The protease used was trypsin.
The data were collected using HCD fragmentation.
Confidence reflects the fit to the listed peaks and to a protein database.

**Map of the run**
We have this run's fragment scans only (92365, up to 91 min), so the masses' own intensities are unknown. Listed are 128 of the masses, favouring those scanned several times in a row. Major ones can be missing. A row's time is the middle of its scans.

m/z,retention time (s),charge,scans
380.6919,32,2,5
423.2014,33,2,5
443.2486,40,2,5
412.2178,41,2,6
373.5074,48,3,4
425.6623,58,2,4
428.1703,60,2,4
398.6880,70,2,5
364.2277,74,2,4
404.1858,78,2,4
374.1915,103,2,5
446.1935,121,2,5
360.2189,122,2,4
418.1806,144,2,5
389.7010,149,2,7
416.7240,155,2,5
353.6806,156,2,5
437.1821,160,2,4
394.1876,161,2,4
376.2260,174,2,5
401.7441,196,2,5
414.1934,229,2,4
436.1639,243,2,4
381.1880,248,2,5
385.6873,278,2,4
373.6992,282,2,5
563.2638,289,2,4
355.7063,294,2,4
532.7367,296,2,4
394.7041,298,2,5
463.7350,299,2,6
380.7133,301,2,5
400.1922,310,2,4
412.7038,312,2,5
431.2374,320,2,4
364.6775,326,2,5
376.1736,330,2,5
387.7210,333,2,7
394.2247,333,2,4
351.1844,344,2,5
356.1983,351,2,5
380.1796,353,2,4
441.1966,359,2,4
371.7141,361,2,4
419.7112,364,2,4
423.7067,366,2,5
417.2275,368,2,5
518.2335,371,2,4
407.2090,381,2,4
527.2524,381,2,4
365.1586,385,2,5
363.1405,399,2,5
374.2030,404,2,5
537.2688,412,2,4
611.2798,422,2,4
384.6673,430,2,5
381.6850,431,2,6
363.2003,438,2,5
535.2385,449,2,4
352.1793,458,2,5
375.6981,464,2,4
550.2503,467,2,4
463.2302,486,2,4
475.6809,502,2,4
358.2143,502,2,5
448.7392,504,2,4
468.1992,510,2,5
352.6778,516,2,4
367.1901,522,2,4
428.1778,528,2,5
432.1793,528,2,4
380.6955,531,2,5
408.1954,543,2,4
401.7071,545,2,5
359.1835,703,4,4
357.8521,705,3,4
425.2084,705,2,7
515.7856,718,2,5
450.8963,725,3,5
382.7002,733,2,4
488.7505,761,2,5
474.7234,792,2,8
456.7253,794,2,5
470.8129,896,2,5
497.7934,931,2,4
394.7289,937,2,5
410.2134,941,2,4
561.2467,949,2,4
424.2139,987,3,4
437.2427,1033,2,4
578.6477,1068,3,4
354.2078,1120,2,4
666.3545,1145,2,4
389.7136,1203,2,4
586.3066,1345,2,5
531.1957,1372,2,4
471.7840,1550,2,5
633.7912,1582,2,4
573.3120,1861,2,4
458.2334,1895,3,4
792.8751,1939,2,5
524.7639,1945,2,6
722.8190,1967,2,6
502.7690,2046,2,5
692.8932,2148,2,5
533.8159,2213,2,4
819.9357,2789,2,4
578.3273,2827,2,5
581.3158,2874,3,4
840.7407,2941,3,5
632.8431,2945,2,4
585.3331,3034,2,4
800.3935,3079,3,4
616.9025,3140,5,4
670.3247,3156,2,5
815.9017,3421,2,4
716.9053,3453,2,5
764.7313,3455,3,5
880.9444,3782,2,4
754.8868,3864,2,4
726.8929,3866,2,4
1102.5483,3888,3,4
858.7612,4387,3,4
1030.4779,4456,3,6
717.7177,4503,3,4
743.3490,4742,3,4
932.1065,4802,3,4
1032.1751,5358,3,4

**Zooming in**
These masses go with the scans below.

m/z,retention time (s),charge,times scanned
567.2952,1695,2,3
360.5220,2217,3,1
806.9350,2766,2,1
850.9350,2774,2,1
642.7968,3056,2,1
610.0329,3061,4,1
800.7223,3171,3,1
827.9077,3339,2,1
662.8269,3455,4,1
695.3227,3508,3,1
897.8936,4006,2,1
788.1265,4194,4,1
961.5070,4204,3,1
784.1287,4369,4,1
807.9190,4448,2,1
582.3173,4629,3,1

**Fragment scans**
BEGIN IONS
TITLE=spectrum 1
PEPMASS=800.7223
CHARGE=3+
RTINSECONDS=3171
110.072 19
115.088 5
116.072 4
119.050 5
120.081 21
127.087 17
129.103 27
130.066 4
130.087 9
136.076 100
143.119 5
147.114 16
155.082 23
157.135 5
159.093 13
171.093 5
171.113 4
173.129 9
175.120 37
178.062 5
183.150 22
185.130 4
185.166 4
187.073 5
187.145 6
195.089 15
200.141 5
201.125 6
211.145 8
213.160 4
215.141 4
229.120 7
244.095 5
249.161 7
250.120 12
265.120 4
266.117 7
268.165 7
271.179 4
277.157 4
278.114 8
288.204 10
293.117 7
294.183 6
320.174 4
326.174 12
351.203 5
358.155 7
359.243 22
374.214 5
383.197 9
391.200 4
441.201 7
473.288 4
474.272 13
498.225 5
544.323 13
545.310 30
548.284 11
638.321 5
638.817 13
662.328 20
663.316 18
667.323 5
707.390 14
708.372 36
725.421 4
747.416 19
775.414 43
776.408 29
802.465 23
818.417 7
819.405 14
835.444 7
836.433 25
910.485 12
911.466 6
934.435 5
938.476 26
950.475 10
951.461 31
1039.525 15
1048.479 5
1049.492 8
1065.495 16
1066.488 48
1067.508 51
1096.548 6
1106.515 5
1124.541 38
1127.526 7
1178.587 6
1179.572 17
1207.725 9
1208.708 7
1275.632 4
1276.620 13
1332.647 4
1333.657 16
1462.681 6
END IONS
Candidate peptides:
  YRVENLYEGPLDDQYAN[Deamidated]AIR (95%)
Fragment annotation:
136.076  immonium Y
1067.508  b8
1066.488  y9
775.414  b6
1124.541  b9
175.120  y1
708.372  y6
951.461  y8
545.310  y5
938.476  b7
836.433  y7
155.082  int(GP)
359.243  y3
183.150  int(PL-28)
662.328  b5
747.416  a6
127.087  int(GP-28)
1179.572  y10
1333.657  y12
1039.525  a8
819.405  y7-17
474.272  y4
1276.620  y11
638.817  y11^2
326.174  int(PLD)
910.485  a7
548.284  b4
288.204  y2
383.197  int(GPLD)
211.145  int(PL)
268.165  int(GPL)
441.201  int(PLDD)
249.161  int(LY-28)
229.120  int(VE)
293.117  int(YE)
1096.548  a9
201.125  int(VE-28)
1462.681  y13
244.095  int(EN)
1048.479  y9-18
1106.515  b9-18
157.135  int(AI-28)
667.323  y12^2
934.435  y8-17
187.073  int(EG)
271.179  y2-17
265.120  int(YE-28)
277.157  int(LY)
391.200  int(NLY)
320.174  b2
185.130  int(AI)

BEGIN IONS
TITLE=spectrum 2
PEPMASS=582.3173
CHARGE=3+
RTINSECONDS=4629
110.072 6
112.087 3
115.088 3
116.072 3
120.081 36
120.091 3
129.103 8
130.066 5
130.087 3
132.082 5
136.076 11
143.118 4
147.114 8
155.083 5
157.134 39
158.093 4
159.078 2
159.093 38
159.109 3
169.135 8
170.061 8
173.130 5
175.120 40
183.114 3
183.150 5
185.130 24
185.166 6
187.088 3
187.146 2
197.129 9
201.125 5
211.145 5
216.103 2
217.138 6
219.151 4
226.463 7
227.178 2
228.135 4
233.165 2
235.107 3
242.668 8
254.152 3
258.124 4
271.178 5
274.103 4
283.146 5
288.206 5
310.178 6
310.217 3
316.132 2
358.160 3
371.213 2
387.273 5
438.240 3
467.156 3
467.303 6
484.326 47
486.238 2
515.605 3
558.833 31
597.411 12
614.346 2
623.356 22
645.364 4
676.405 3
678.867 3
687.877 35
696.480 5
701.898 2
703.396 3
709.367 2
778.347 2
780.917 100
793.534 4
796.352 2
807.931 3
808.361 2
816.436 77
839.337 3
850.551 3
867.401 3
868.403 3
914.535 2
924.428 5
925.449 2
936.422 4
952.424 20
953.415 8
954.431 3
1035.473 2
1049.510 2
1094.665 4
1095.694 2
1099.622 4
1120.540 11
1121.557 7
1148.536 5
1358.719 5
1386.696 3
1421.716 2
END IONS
Candidate peptides:
  IAWEEPFGPVLPVIR and a sodium ion in place of a proton (+21.982 Da), position not fixed by the fragments (90%)
Fragment annotation:
780.917  y13^2
816.436  y14^2
484.326  y4
175.120  y1
157.134  a2
159.093  immonium W
120.081  immonium F
687.877  y12^2
185.130  b2
623.356  y11^2
952.424  b8
597.411  y5
197.129  int(PV)
169.135  int(PV-28)
242.668  y4^2
467.303  y4-17
183.150  int(LP-28)
271.178  y2-17
155.083  int(GP)
387.273  y3
211.145  int(LP)
696.480  y6
1148.536  b10
288.206  y2
924.428  a8
793.534  y7
158.093  y1-17
258.124  int(AW)
310.217  int(PVL)
678.867  y12-18^2
112.087  immonium R-17
254.152  int(GPV)
467.156  int(WEE[Cation:Na])
850.551  y8
614.346  y11-18^2
371.213  b3
316.132  int(WE)

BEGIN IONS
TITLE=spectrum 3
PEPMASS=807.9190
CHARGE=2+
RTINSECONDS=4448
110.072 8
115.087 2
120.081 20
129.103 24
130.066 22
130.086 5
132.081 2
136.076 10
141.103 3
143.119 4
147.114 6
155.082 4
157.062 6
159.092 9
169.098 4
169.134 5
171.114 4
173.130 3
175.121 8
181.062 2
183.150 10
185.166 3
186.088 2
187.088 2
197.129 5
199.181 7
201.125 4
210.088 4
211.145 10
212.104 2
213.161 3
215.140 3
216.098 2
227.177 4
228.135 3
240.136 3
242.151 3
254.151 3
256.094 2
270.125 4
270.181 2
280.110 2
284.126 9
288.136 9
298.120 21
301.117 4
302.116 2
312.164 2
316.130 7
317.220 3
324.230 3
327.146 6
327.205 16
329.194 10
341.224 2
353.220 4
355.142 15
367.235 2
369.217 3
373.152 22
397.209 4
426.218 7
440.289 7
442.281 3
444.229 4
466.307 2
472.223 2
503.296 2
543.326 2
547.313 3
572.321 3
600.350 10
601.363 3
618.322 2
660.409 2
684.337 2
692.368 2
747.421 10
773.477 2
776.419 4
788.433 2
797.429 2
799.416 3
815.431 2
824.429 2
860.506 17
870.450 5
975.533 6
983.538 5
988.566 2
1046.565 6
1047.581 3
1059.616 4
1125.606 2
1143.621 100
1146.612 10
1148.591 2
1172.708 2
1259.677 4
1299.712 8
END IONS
Candidate peptides:
  EWGVPADLFGTLPGR (99%)
Fragment annotation:
1143.621  y11
373.152  b3
298.120  b2-18
120.081  immonium F
860.506  y8
355.142  b3-18
329.194  y3
211.145  int(LP)
183.150  int(LP-28)
747.421  y7
600.350  y6
284.126  int(PAD)
288.136  a2
159.092  immonium W
175.121  y1
1299.712  y13
316.130  b2
975.533  y9
1046.565  y10
169.134  int(VP-28)
197.129  int(VP)
397.209  int(PADL)
444.229  a4
169.098  int(PA)
155.082  int(PG)
254.151  int(GVP)
369.217  int(GTLP)
141.103  int(PA-28)
572.321  y11^2
799.416  parent-17^2
215.140  int(TL)
442.281  y4
1125.606  y11-18
543.326  y5
312.164  y3-17
472.223  b4

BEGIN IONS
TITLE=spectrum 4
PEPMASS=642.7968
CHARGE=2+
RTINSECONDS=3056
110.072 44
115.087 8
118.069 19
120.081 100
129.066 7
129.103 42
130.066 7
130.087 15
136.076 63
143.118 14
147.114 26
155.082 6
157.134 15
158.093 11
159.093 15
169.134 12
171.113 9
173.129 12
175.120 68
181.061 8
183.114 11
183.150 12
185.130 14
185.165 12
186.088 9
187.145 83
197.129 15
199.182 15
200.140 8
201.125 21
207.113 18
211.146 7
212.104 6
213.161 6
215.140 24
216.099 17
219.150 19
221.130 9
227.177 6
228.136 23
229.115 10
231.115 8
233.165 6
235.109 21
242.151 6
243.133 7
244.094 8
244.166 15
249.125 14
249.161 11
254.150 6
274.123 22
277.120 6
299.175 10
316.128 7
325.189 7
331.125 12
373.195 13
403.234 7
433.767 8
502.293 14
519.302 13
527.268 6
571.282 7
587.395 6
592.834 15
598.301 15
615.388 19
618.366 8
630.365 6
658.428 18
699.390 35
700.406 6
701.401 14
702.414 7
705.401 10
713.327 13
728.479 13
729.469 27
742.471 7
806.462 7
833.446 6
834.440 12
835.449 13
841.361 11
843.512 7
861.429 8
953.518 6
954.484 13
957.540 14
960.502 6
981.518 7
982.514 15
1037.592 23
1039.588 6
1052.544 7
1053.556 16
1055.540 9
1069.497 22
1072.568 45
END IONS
Candidate peptides:
  SQDLQDFFER (99%)
Fragment annotation:
120.081  immonium F
175.120  y1
1069.497  y8
216.099  b2
598.301  y4
713.327  y5
331.125  b3
158.093  y1-17

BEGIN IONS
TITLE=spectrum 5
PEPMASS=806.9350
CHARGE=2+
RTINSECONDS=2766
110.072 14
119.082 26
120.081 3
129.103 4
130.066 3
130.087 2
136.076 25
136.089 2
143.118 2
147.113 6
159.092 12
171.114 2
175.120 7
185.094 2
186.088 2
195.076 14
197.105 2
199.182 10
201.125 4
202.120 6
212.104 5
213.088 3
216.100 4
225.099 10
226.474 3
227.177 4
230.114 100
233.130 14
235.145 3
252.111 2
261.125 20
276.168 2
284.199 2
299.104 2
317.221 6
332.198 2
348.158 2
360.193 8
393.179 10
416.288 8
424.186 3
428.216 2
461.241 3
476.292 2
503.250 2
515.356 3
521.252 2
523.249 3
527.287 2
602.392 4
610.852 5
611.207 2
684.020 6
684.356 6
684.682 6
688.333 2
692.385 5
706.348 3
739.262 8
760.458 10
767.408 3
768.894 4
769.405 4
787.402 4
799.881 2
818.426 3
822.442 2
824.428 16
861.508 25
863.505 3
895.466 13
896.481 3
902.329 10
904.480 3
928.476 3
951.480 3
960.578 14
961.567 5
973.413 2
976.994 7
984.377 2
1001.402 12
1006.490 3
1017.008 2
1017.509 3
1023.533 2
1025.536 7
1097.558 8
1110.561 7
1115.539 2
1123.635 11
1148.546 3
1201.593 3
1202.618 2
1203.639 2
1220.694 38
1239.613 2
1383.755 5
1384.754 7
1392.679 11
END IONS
Candidate peptides:
  TQYPYVTGTSVVGIK (99%)
Fragment annotation:
230.114  b2
1220.694  y12
861.508  y9
136.076  immonium Y
261.125  int(YP)
233.130  int(YP-28)
960.578  y10
1123.635  y11
393.179  b3
760.458  y8
360.193  int(PYV)
416.288  y4
1384.754  y13 13C
147.113  y1
202.120  a2
317.221  y3
610.852  y12^2
1383.755  y13
212.104  b2-18
692.385  y13^2
129.103  y1-18
602.392  y6
201.125  int(VT)
515.356  y5
461.241  int(PYVT)
424.186  int(YPY)
213.088  b2-17
130.087  y1-17
171.114  int(GI)
143.118  int(GI-28)

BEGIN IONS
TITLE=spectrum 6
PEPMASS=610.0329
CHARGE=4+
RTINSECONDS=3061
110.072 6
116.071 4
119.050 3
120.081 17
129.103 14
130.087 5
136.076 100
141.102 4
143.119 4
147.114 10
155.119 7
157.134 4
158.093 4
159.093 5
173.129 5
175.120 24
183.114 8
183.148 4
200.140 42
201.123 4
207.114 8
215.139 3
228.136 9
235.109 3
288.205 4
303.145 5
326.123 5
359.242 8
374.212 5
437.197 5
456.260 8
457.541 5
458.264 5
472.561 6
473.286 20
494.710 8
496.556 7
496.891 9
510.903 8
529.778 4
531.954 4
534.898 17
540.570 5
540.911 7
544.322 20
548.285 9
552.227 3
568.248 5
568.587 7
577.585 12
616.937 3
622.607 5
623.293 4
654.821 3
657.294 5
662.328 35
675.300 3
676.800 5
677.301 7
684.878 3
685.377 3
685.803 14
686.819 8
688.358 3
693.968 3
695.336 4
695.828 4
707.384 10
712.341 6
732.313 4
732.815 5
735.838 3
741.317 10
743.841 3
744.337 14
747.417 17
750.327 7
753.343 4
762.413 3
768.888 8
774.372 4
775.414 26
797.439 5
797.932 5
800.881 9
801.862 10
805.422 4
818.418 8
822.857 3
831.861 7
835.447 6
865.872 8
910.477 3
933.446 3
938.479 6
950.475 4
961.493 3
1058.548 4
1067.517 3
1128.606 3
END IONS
Against scan 1, this peptide measures about 36.96 Da heavier. Shared peaks include that scan's b4, b5, b6, b7, b8, y1, y2 and y3. Shifted by that mass, divided by the ion's charge: scan 1's y11^2 to 657.294, y12^2 to 685.803.
Candidate peptides:
  YRVENLYEGPLDDQYANAIR, carrying a calcium ion in place of two protons (+37.947 Da) at an undetermined site (90%)
Fragment annotation:
136.076  immonium Y
200.140  int(NL-28)
662.328  b5
775.414  b6
175.120  y1
544.322  y5
473.286  y4
747.417  a6
685.803  y12^2
744.337  b12^2
707.384  y6
741.317  y13-18^2
228.136  int(NL)
548.285  b4
207.114  int(YA-28)
456.260  y4-17
865.872  b14^2
818.418  y7-17
359.242  y3
677.301  y12-17^2
750.327  y13^2
831.861  y14^2
835.447  y7
938.479  b7
657.294  y11^2
303.145  b2-17
676.800  y12-18^2
288.205  y2
158.093  y1-17
950.475  y8
933.446  y8-17
235.109  int(YA)
1067.517  b8
552.227  y9^2
910.477  a7
822.857  y14-18^2

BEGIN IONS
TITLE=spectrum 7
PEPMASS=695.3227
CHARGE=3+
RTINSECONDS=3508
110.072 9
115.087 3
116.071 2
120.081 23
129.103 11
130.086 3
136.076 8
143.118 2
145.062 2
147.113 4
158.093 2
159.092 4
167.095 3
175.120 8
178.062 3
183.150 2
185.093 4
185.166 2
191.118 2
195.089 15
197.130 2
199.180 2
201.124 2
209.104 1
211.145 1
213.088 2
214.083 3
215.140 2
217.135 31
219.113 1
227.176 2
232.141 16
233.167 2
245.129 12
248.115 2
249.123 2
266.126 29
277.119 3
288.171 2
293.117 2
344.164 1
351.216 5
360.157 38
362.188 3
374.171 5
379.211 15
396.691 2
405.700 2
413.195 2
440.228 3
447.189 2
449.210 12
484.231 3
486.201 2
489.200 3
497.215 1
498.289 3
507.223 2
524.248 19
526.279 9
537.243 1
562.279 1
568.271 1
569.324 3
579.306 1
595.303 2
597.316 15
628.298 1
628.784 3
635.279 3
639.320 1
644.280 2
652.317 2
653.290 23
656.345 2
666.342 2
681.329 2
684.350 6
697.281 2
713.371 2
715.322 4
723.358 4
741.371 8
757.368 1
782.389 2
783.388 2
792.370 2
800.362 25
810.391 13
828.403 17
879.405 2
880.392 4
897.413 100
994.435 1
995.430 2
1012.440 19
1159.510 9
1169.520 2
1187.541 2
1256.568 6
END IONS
Candidate peptides:
  GHAIFASGSPFDPFEYEGR (99%)
Fragment annotation:
897.413  y7
360.157  int(PFD)
217.135  int(PF-28)
266.126  b3
800.362  y6
120.081  immonium F
653.290  y5
1012.440  y8
524.248  y4
828.403  b9
232.141  y2
195.089  b2
379.211  b4
597.316  b6
810.391  b9-18
245.129  int(PF)
449.210  y7^2
526.279  b5
110.072  immonium H
1159.510  y9
741.371  b8
175.120  y1
136.076  immonium Y
1256.568  y10
684.350  b7
374.171  int(PFE)
351.216  a4
185.093  int(SP)
723.358  b8-18
880.392  y7-17
628.784  y10^2
635.279  y5-18
277.119  int(FE)
362.188  b8-18^2
569.324  a6
489.200  int(DPFE)
167.095  a2
666.342  b7-18
158.093  y1-17
879.405  y7-18
213.088  int(DP)
145.062  int(SG)
447.189  int(SPFD)
507.223  y4-17
405.700  b9-18^2
995.430  y8-18 13C
249.123  int(FE-28)
191.118  int(FA-28)
248.115  b3-18
713.371  a8
209.104  int(HA)
219.113  int(FA)
994.435  y8-18
579.306  b6-18

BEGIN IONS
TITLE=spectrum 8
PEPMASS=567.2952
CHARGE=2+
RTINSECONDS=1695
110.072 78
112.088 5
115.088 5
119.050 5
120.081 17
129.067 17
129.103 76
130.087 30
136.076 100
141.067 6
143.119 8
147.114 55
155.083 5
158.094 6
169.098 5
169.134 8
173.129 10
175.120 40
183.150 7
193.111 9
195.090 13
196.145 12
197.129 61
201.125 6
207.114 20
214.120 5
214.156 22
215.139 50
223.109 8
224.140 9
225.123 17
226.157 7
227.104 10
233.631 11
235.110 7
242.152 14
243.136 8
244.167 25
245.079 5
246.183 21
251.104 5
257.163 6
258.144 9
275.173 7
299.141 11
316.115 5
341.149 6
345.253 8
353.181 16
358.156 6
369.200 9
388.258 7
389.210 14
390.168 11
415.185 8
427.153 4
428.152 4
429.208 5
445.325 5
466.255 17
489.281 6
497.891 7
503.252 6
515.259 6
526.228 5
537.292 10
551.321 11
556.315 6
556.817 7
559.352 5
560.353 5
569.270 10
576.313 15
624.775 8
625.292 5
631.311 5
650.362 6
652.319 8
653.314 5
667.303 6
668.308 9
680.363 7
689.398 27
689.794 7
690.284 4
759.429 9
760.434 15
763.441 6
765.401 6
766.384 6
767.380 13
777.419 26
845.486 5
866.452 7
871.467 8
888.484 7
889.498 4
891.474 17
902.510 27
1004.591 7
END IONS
Candidate peptides:
  EINPEYLQK (99%)
Fragment annotation:
136.076  immonium Y
129.103  y1-18
147.114  y1
215.139  a2
130.087  y1-17
777.419  y6
225.123  b2-18
389.210  y6^2
390.168  int(PEY)
551.321  y4
258.144  y2-17
243.136  b2
388.258  y3
680.363  y5
275.173  y2
257.163  y2-18
503.252  int(PEYL)
341.149  int(NPE)
631.311  int(PEYLQ)

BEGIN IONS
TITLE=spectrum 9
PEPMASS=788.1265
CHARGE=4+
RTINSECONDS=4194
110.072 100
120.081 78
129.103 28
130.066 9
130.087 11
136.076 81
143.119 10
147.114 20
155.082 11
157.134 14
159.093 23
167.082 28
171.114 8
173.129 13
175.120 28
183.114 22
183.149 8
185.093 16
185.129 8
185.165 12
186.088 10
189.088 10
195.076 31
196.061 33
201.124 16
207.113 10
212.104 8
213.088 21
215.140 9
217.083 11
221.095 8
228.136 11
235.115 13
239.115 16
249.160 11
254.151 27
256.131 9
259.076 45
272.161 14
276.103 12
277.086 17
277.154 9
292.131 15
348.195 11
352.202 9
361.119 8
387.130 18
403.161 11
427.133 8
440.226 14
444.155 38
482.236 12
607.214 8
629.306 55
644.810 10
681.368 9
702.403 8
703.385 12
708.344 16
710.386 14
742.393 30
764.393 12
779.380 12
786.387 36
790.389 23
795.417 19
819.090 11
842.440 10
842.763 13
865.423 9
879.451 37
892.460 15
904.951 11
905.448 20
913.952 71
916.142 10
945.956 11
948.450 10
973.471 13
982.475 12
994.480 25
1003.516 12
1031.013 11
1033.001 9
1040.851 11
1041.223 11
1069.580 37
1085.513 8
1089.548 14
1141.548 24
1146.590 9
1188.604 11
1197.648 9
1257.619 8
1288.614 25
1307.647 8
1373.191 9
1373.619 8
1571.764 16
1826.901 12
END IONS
Candidate peptides:
  EM[Oxidation]QGYAYILTHPGTPSVFFDHIFSGYR (99%)
Fragment annotation:
110.072  immonium H
136.076  immonium Y
120.081  immonium F
913.952  y16^2
629.306  y5
259.076  b2-18
444.155  b4-18
879.451  y7
786.387  y13^2
742.393  y6
167.082  int(PS-18)
175.120  y1
994.480  y8
1288.614  y10
1141.548  y9
213.088  b2-64
905.448  y16-17^2
387.130  b3-18
277.086  b2
239.115  int(TH)
185.093  int(PS)
1571.764  y13
292.131  int(GYA)
440.226  y7^2
1089.548  y19^2
973.471  y17-18^2
482.236  y4
276.103  int(M[Oxidation]Q)
982.475  y17^2
764.393  y20^3
1826.901  y16
904.951  y16-18^2
155.082  int(PG)
348.195  int(AYI)
249.160  int(YI-28)
842.440  y22^3
644.810  y10^2
186.088  int(QG)
277.154  int(YI)
1033.001  y18^2
1373.191  y24^2
256.131  int(PGT)
865.423  y15^2
352.202  int(LTH)
215.140  int(LT)
607.214  b5-18
1085.513  b9
221.095  int(GY)

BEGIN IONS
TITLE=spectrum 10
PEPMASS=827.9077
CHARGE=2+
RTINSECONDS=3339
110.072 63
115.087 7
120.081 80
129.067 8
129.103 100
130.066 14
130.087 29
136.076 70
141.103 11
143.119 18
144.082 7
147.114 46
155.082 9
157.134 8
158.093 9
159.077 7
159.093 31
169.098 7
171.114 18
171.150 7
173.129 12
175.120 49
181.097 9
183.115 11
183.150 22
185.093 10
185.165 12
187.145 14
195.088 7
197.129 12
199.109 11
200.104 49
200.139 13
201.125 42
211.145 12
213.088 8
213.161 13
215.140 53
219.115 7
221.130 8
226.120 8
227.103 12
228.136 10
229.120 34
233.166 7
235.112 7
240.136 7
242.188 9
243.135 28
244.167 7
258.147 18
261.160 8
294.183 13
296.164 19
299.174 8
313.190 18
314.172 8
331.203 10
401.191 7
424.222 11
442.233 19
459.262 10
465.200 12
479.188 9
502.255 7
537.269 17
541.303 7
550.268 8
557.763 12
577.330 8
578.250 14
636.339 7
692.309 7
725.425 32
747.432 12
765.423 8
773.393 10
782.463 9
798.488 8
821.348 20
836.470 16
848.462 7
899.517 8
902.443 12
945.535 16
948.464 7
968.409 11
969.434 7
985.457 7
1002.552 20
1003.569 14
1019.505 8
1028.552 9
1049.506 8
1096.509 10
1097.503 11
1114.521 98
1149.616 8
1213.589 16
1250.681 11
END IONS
Candidate peptides:
  EIAQVPDEHVNEFK (99%)
Fragment annotation:
129.103  y1-18
1114.521  y9
120.081  immonium F
110.072  immonium H
215.140  a2
147.114  y1
130.087  y1-17
243.135  b2
296.164  b3-18
442.233  b4
313.190  int(IAQ)
537.269  y4
1213.589  y10
294.183  y2
902.443  y7
557.763  y9^2
1097.503  y9-17
424.222  b4-18
773.393  y6
1096.509  y9-18
479.188  int(PDEH)
314.172  b3
299.174  int(AQV)
636.339  y5
541.303  b5

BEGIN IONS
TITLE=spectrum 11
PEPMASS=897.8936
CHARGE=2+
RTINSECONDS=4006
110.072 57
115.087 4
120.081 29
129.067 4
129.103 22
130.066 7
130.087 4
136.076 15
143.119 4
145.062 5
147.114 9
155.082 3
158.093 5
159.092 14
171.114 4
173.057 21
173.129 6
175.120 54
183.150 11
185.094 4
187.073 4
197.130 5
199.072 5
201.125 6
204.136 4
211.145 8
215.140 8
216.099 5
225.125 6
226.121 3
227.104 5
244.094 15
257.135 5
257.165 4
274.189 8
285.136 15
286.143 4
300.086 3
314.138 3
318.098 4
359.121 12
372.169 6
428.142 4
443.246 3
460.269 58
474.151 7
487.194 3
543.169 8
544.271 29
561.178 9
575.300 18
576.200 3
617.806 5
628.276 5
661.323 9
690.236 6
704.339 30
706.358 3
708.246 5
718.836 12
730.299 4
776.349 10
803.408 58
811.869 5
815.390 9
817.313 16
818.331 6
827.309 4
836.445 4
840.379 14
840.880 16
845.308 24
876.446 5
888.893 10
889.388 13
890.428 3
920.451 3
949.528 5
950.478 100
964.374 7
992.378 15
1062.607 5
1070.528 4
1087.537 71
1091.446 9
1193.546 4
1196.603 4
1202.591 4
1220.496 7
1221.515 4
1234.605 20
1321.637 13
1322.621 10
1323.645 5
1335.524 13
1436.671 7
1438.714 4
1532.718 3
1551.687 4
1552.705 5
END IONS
Candidate peptides:
  DGADDSFHFVEDWVR (99%)
Fragment annotation:
950.478  y7
1087.537  y8
460.269  y3
803.408  y6
110.072  immonium H
175.120  y1
704.339  y5
120.081  immonium F
544.271  y8^2
845.308  b8
173.057  b2
1234.605  y9
575.300  y4
817.313  a8
840.880  y14^2 13C
244.094  b3
285.136  int(FH)
992.378  b9
159.092  immonium W
840.379  y14^2
889.388  parent-17^2
1321.637  y10
1335.524  b12
359.121  b4
718.836  y11^2
776.349  y12^2
888.893  parent-18^2
1091.446  b10
661.323  y10^2
561.178  b6
543.169  b6-18
274.189  y2
1436.671  y11
474.151  b5
1220.496  b11
372.169  int(SFH)
690.236  b7-18
811.869  y13^2
617.806  y9^2
158.093  y1-17
708.246  b7
216.099  a3
145.062  a2
129.067  int(GA)
1551.687  y12
257.165  y2-17
187.073  int(AD)
443.246  y3-17
487.194  int(DSFH)

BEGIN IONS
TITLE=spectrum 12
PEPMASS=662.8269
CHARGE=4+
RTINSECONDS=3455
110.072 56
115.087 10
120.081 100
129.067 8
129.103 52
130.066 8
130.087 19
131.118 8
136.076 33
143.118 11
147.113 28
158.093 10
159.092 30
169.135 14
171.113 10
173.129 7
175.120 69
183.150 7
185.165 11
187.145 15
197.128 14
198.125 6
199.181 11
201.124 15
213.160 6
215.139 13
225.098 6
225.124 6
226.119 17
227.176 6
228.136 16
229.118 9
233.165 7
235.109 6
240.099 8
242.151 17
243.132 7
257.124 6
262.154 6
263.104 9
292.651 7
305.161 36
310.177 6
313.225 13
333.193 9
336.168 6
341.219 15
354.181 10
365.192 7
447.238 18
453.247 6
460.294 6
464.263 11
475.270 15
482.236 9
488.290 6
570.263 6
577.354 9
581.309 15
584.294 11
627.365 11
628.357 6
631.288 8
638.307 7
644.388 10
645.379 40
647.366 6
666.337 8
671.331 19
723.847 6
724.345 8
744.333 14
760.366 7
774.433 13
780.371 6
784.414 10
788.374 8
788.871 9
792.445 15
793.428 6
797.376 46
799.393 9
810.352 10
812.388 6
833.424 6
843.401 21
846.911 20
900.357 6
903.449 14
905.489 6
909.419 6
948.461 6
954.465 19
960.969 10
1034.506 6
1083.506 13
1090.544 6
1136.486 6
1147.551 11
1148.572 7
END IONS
Candidate peptides:
  VPQQQFDLVFDRDFELSHNWK (99%)
Fragment annotation:
120.081  immonium F
110.072  immonium H
129.103  y1-18
797.376  y12^2
305.161  y7^3
159.092  immonium W
147.113  y1
843.401  b7
846.911  y13^2
671.331  y5
130.087  y1-17
447.238  y3
226.119  int(PQ)
201.124  int(LS)
581.309  b5
903.449  y14^2
197.128  b2
169.135  a2
744.333  int(PQQQFD)
584.294  y4
185.165  int(LV-28)
960.969  y15^2
784.414  y6
354.181  y8^3
482.236  int(PQQQ)
229.118  int(DL)
263.104  int(FD)
788.871  y12-17^2
333.193  y2
788.374  y12-18^2
666.337  y10^2
724.345  y11^2 13C
173.129  int(LS-28)
292.651  y4^2
453.247  b4
235.109  int(FD-28)
723.847  y11^2
213.160  int(LV)
257.124  int(QQ)
225.098  int(SH)
198.125  int(PQ-28)
1034.506  y16^2
336.168  y5^2

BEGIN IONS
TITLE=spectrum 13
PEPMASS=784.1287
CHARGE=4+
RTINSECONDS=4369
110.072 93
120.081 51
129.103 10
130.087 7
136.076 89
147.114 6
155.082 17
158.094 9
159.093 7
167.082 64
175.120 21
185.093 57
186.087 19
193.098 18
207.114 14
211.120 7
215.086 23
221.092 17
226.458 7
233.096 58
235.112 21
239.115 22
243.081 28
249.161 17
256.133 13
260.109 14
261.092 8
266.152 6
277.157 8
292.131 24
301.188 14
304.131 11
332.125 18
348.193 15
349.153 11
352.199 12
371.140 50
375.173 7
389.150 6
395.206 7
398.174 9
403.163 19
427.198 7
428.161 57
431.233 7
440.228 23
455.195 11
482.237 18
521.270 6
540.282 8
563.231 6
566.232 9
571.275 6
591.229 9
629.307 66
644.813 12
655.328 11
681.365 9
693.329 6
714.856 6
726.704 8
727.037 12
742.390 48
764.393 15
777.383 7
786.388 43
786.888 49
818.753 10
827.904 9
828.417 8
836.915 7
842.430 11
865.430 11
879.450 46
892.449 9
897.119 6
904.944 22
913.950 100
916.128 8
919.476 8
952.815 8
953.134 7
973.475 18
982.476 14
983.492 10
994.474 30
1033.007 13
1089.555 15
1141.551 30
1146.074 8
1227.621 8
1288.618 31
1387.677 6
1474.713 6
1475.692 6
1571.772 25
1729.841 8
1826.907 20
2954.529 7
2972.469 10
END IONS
Compared with scan 9, this peptide measures about 15.99 Da lighter. Shared peaks include that scan's y15^2, y16, y16^2, y17^2, y18^2, y19^2, y20^3 and y22^3. Shifted by that mass: scan 9's b2 to 261.092.
Candidate peptides:
  EMQGYAYILTHPGTPSVFFDHIFSGYR (99%)
Fragment annotation:
913.950  y16^2
110.072  immonium H
136.076  immonium Y
629.307  y5
167.082  int(PS-18)
233.096  a2
428.161  b4-18
185.093  int(PS)
120.081  immonium F
371.140  b3-18
786.888  y13^2 13C
742.390  y6
879.450  y7
786.388  y13^2
1288.618  y10
994.474  y8
1141.551  y9
243.081  b2-18
1571.772  y13
292.131  int(GYA)
440.228  y7^2
904.944  y16-18^2
239.115  int(TH)
175.120  y1
1826.907  y16
186.087  int(QG)
973.475  y17-18^2
482.237  y4
193.098  int(GY-28)
221.092  int(GY)
155.082  int(PG)
249.161  int(YI-28)
1089.555  y19^2
764.393  y20^3
348.193  int(AYI)
260.109  int(MQ)
982.476  y17^2
256.133  int(PGT)
1033.007  y18^2
727.037  y19^3 13C
352.199  int(LTH)
644.813  y10^2
455.195  int(GYAY)
842.430  y22^3
349.153  int(QGY)
655.328  y17^3
865.430  y15^2
818.753  y21^3
827.904  y14-18^2
398.174  int(YAY)
591.229  b5-18
158.094  y1-17
261.092  b2
277.157  int(YI)
726.704  y19^3
1729.841  y15
1227.621  y21^2
1146.074  y20^2
836.915  y14^2
431.233  int(PSVF)
777.383  y13-18^2
395.206  y3
211.120  int(TH-28)
1387.677  y11
571.275  y9^2
1474.713  y12
693.329  int(PSVFFD)
389.150  b3

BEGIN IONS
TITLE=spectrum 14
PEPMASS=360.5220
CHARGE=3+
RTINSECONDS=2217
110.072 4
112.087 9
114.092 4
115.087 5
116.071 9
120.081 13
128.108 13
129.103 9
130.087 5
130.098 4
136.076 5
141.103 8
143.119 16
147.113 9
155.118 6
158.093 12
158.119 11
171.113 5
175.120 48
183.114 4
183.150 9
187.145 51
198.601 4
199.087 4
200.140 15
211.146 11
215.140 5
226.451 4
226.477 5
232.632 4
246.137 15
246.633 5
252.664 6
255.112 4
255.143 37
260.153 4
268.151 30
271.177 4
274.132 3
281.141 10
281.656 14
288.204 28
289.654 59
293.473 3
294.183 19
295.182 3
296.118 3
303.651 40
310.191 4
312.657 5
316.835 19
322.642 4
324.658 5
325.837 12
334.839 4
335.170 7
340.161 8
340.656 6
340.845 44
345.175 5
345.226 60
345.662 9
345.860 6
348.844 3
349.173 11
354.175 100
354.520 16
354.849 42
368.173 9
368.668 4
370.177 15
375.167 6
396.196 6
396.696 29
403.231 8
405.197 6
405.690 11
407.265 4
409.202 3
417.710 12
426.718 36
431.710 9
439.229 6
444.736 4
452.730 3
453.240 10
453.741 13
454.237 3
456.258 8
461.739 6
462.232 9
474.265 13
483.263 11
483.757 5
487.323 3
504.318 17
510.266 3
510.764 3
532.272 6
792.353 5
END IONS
Candidate peptides:
  NILLNEGIR plus a calcium ion in place of two protons (+37.947 Da), site not determined (90%)
Fragment annotation:
345.226  y3
175.120  y1
354.849  parent-17^3
426.718  y7^2
288.204  y2
354.520  parent-18^3
200.140  a2
370.177  y6^2
417.710  y7-18^2
158.093  y1-17
483.263  y8^2
112.087  immonium R-17
792.353  b7
271.177  y2-17

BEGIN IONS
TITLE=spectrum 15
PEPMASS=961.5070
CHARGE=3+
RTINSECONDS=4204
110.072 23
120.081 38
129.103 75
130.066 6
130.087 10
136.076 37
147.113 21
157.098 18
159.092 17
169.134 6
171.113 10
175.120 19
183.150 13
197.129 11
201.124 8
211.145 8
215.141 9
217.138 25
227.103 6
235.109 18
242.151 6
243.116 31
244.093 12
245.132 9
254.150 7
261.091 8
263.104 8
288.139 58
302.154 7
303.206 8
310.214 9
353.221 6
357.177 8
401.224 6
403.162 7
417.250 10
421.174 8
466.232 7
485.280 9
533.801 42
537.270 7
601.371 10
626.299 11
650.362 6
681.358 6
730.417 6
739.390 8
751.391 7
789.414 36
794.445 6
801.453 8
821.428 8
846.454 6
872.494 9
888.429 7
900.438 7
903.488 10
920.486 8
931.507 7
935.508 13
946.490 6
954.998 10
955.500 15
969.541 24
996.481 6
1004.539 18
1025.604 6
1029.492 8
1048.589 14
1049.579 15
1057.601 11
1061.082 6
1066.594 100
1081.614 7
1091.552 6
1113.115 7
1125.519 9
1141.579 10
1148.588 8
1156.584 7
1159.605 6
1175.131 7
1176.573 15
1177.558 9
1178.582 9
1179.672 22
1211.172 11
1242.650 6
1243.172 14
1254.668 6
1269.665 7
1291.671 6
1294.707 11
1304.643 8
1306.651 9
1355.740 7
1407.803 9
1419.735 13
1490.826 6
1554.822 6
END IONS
Candidate peptides:
  DFGTIDILVHSLANGPEVSKPLSETSR (85%)
Fragment annotation:
120.081  immonium F
789.414  y7
110.072  immonium H
175.120  y1
1004.539  y9
235.109  a2
955.500  parent-18^3
954.998  y18^2
263.104  b2
421.174  b4
403.162  b4-18
1175.131  y22^2
946.490  y18-17^2
1061.082  y20^2

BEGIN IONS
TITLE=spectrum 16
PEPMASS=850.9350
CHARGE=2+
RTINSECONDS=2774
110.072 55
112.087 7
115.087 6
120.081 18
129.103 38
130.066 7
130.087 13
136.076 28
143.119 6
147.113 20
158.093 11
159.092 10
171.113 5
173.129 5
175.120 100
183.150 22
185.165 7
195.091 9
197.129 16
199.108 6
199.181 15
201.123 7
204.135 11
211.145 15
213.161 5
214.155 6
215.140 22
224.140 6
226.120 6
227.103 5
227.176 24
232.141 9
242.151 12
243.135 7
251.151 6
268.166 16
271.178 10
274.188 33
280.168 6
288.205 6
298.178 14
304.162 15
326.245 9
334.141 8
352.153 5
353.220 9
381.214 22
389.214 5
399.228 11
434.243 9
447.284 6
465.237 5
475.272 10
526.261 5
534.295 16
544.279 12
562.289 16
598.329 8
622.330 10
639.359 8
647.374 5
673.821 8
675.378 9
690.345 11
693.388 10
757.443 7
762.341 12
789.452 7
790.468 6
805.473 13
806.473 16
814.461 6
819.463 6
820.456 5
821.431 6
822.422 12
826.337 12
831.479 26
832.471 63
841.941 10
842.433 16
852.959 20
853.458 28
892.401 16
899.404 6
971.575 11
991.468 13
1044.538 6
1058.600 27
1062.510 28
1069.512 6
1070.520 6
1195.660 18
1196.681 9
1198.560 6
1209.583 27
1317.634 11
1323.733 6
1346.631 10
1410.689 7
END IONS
Candidate peptides:
  QLLHFAVSDVSDDVR (99%)
Fragment annotation:
175.120  y1
110.072  immonium H
274.188  y2
1062.510  y10
1209.583  y11
120.081  immonium F
842.433  parent-17^2
892.401  y8
991.468  y9
242.151  b2
158.093  y1-17
690.345  y6
622.330  b5-17
1346.631  y12
475.272  b4-17
841.941  parent-18^2
673.821  y12^2
639.359  b5
112.087  immonium R-17
224.140  b2-18
214.155  a2
389.214  y3

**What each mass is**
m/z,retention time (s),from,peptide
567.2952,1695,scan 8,EINPEYLQK
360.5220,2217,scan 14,"NILLNEGIR and a calcium ion in place of two protons (+37.947 Da), position not fixed by the fragments"
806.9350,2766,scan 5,TQYPYVTGTSVVGIK
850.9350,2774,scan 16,QLLHFAVSDVSDDVR
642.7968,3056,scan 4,SQDLQDFFER
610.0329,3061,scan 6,"YRVENLYEGPLDDQYANAIR plus a calcium ion in place of two protons (+37.947 Da), site not determined"
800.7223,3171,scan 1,YRVENLYEGPLDDQYAN[Deamidated]AIR
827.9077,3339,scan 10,EIAQVPDEHVNEFK
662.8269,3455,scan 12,VPQQQFDLVFDRDFELSHNWK
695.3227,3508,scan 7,GHAIFASGSPFDPFEYEGR
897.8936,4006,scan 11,DGADDSFHFVEDWVR
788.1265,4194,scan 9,EM[Oxidation]QGYAYILTHPGTPSVFFDHIFSGYR
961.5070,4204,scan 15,DFGTIDILVHSLANGPEVSKPLSETSR
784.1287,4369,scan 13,EMQGYAYILTHPGTPSVFFDHIFSGYR
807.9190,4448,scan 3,EWGVPADLFGTLPGR
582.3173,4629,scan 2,IAWEEPFGPVLPVIR + a sodium ion in place of a proton (+21.982 Da) (site open)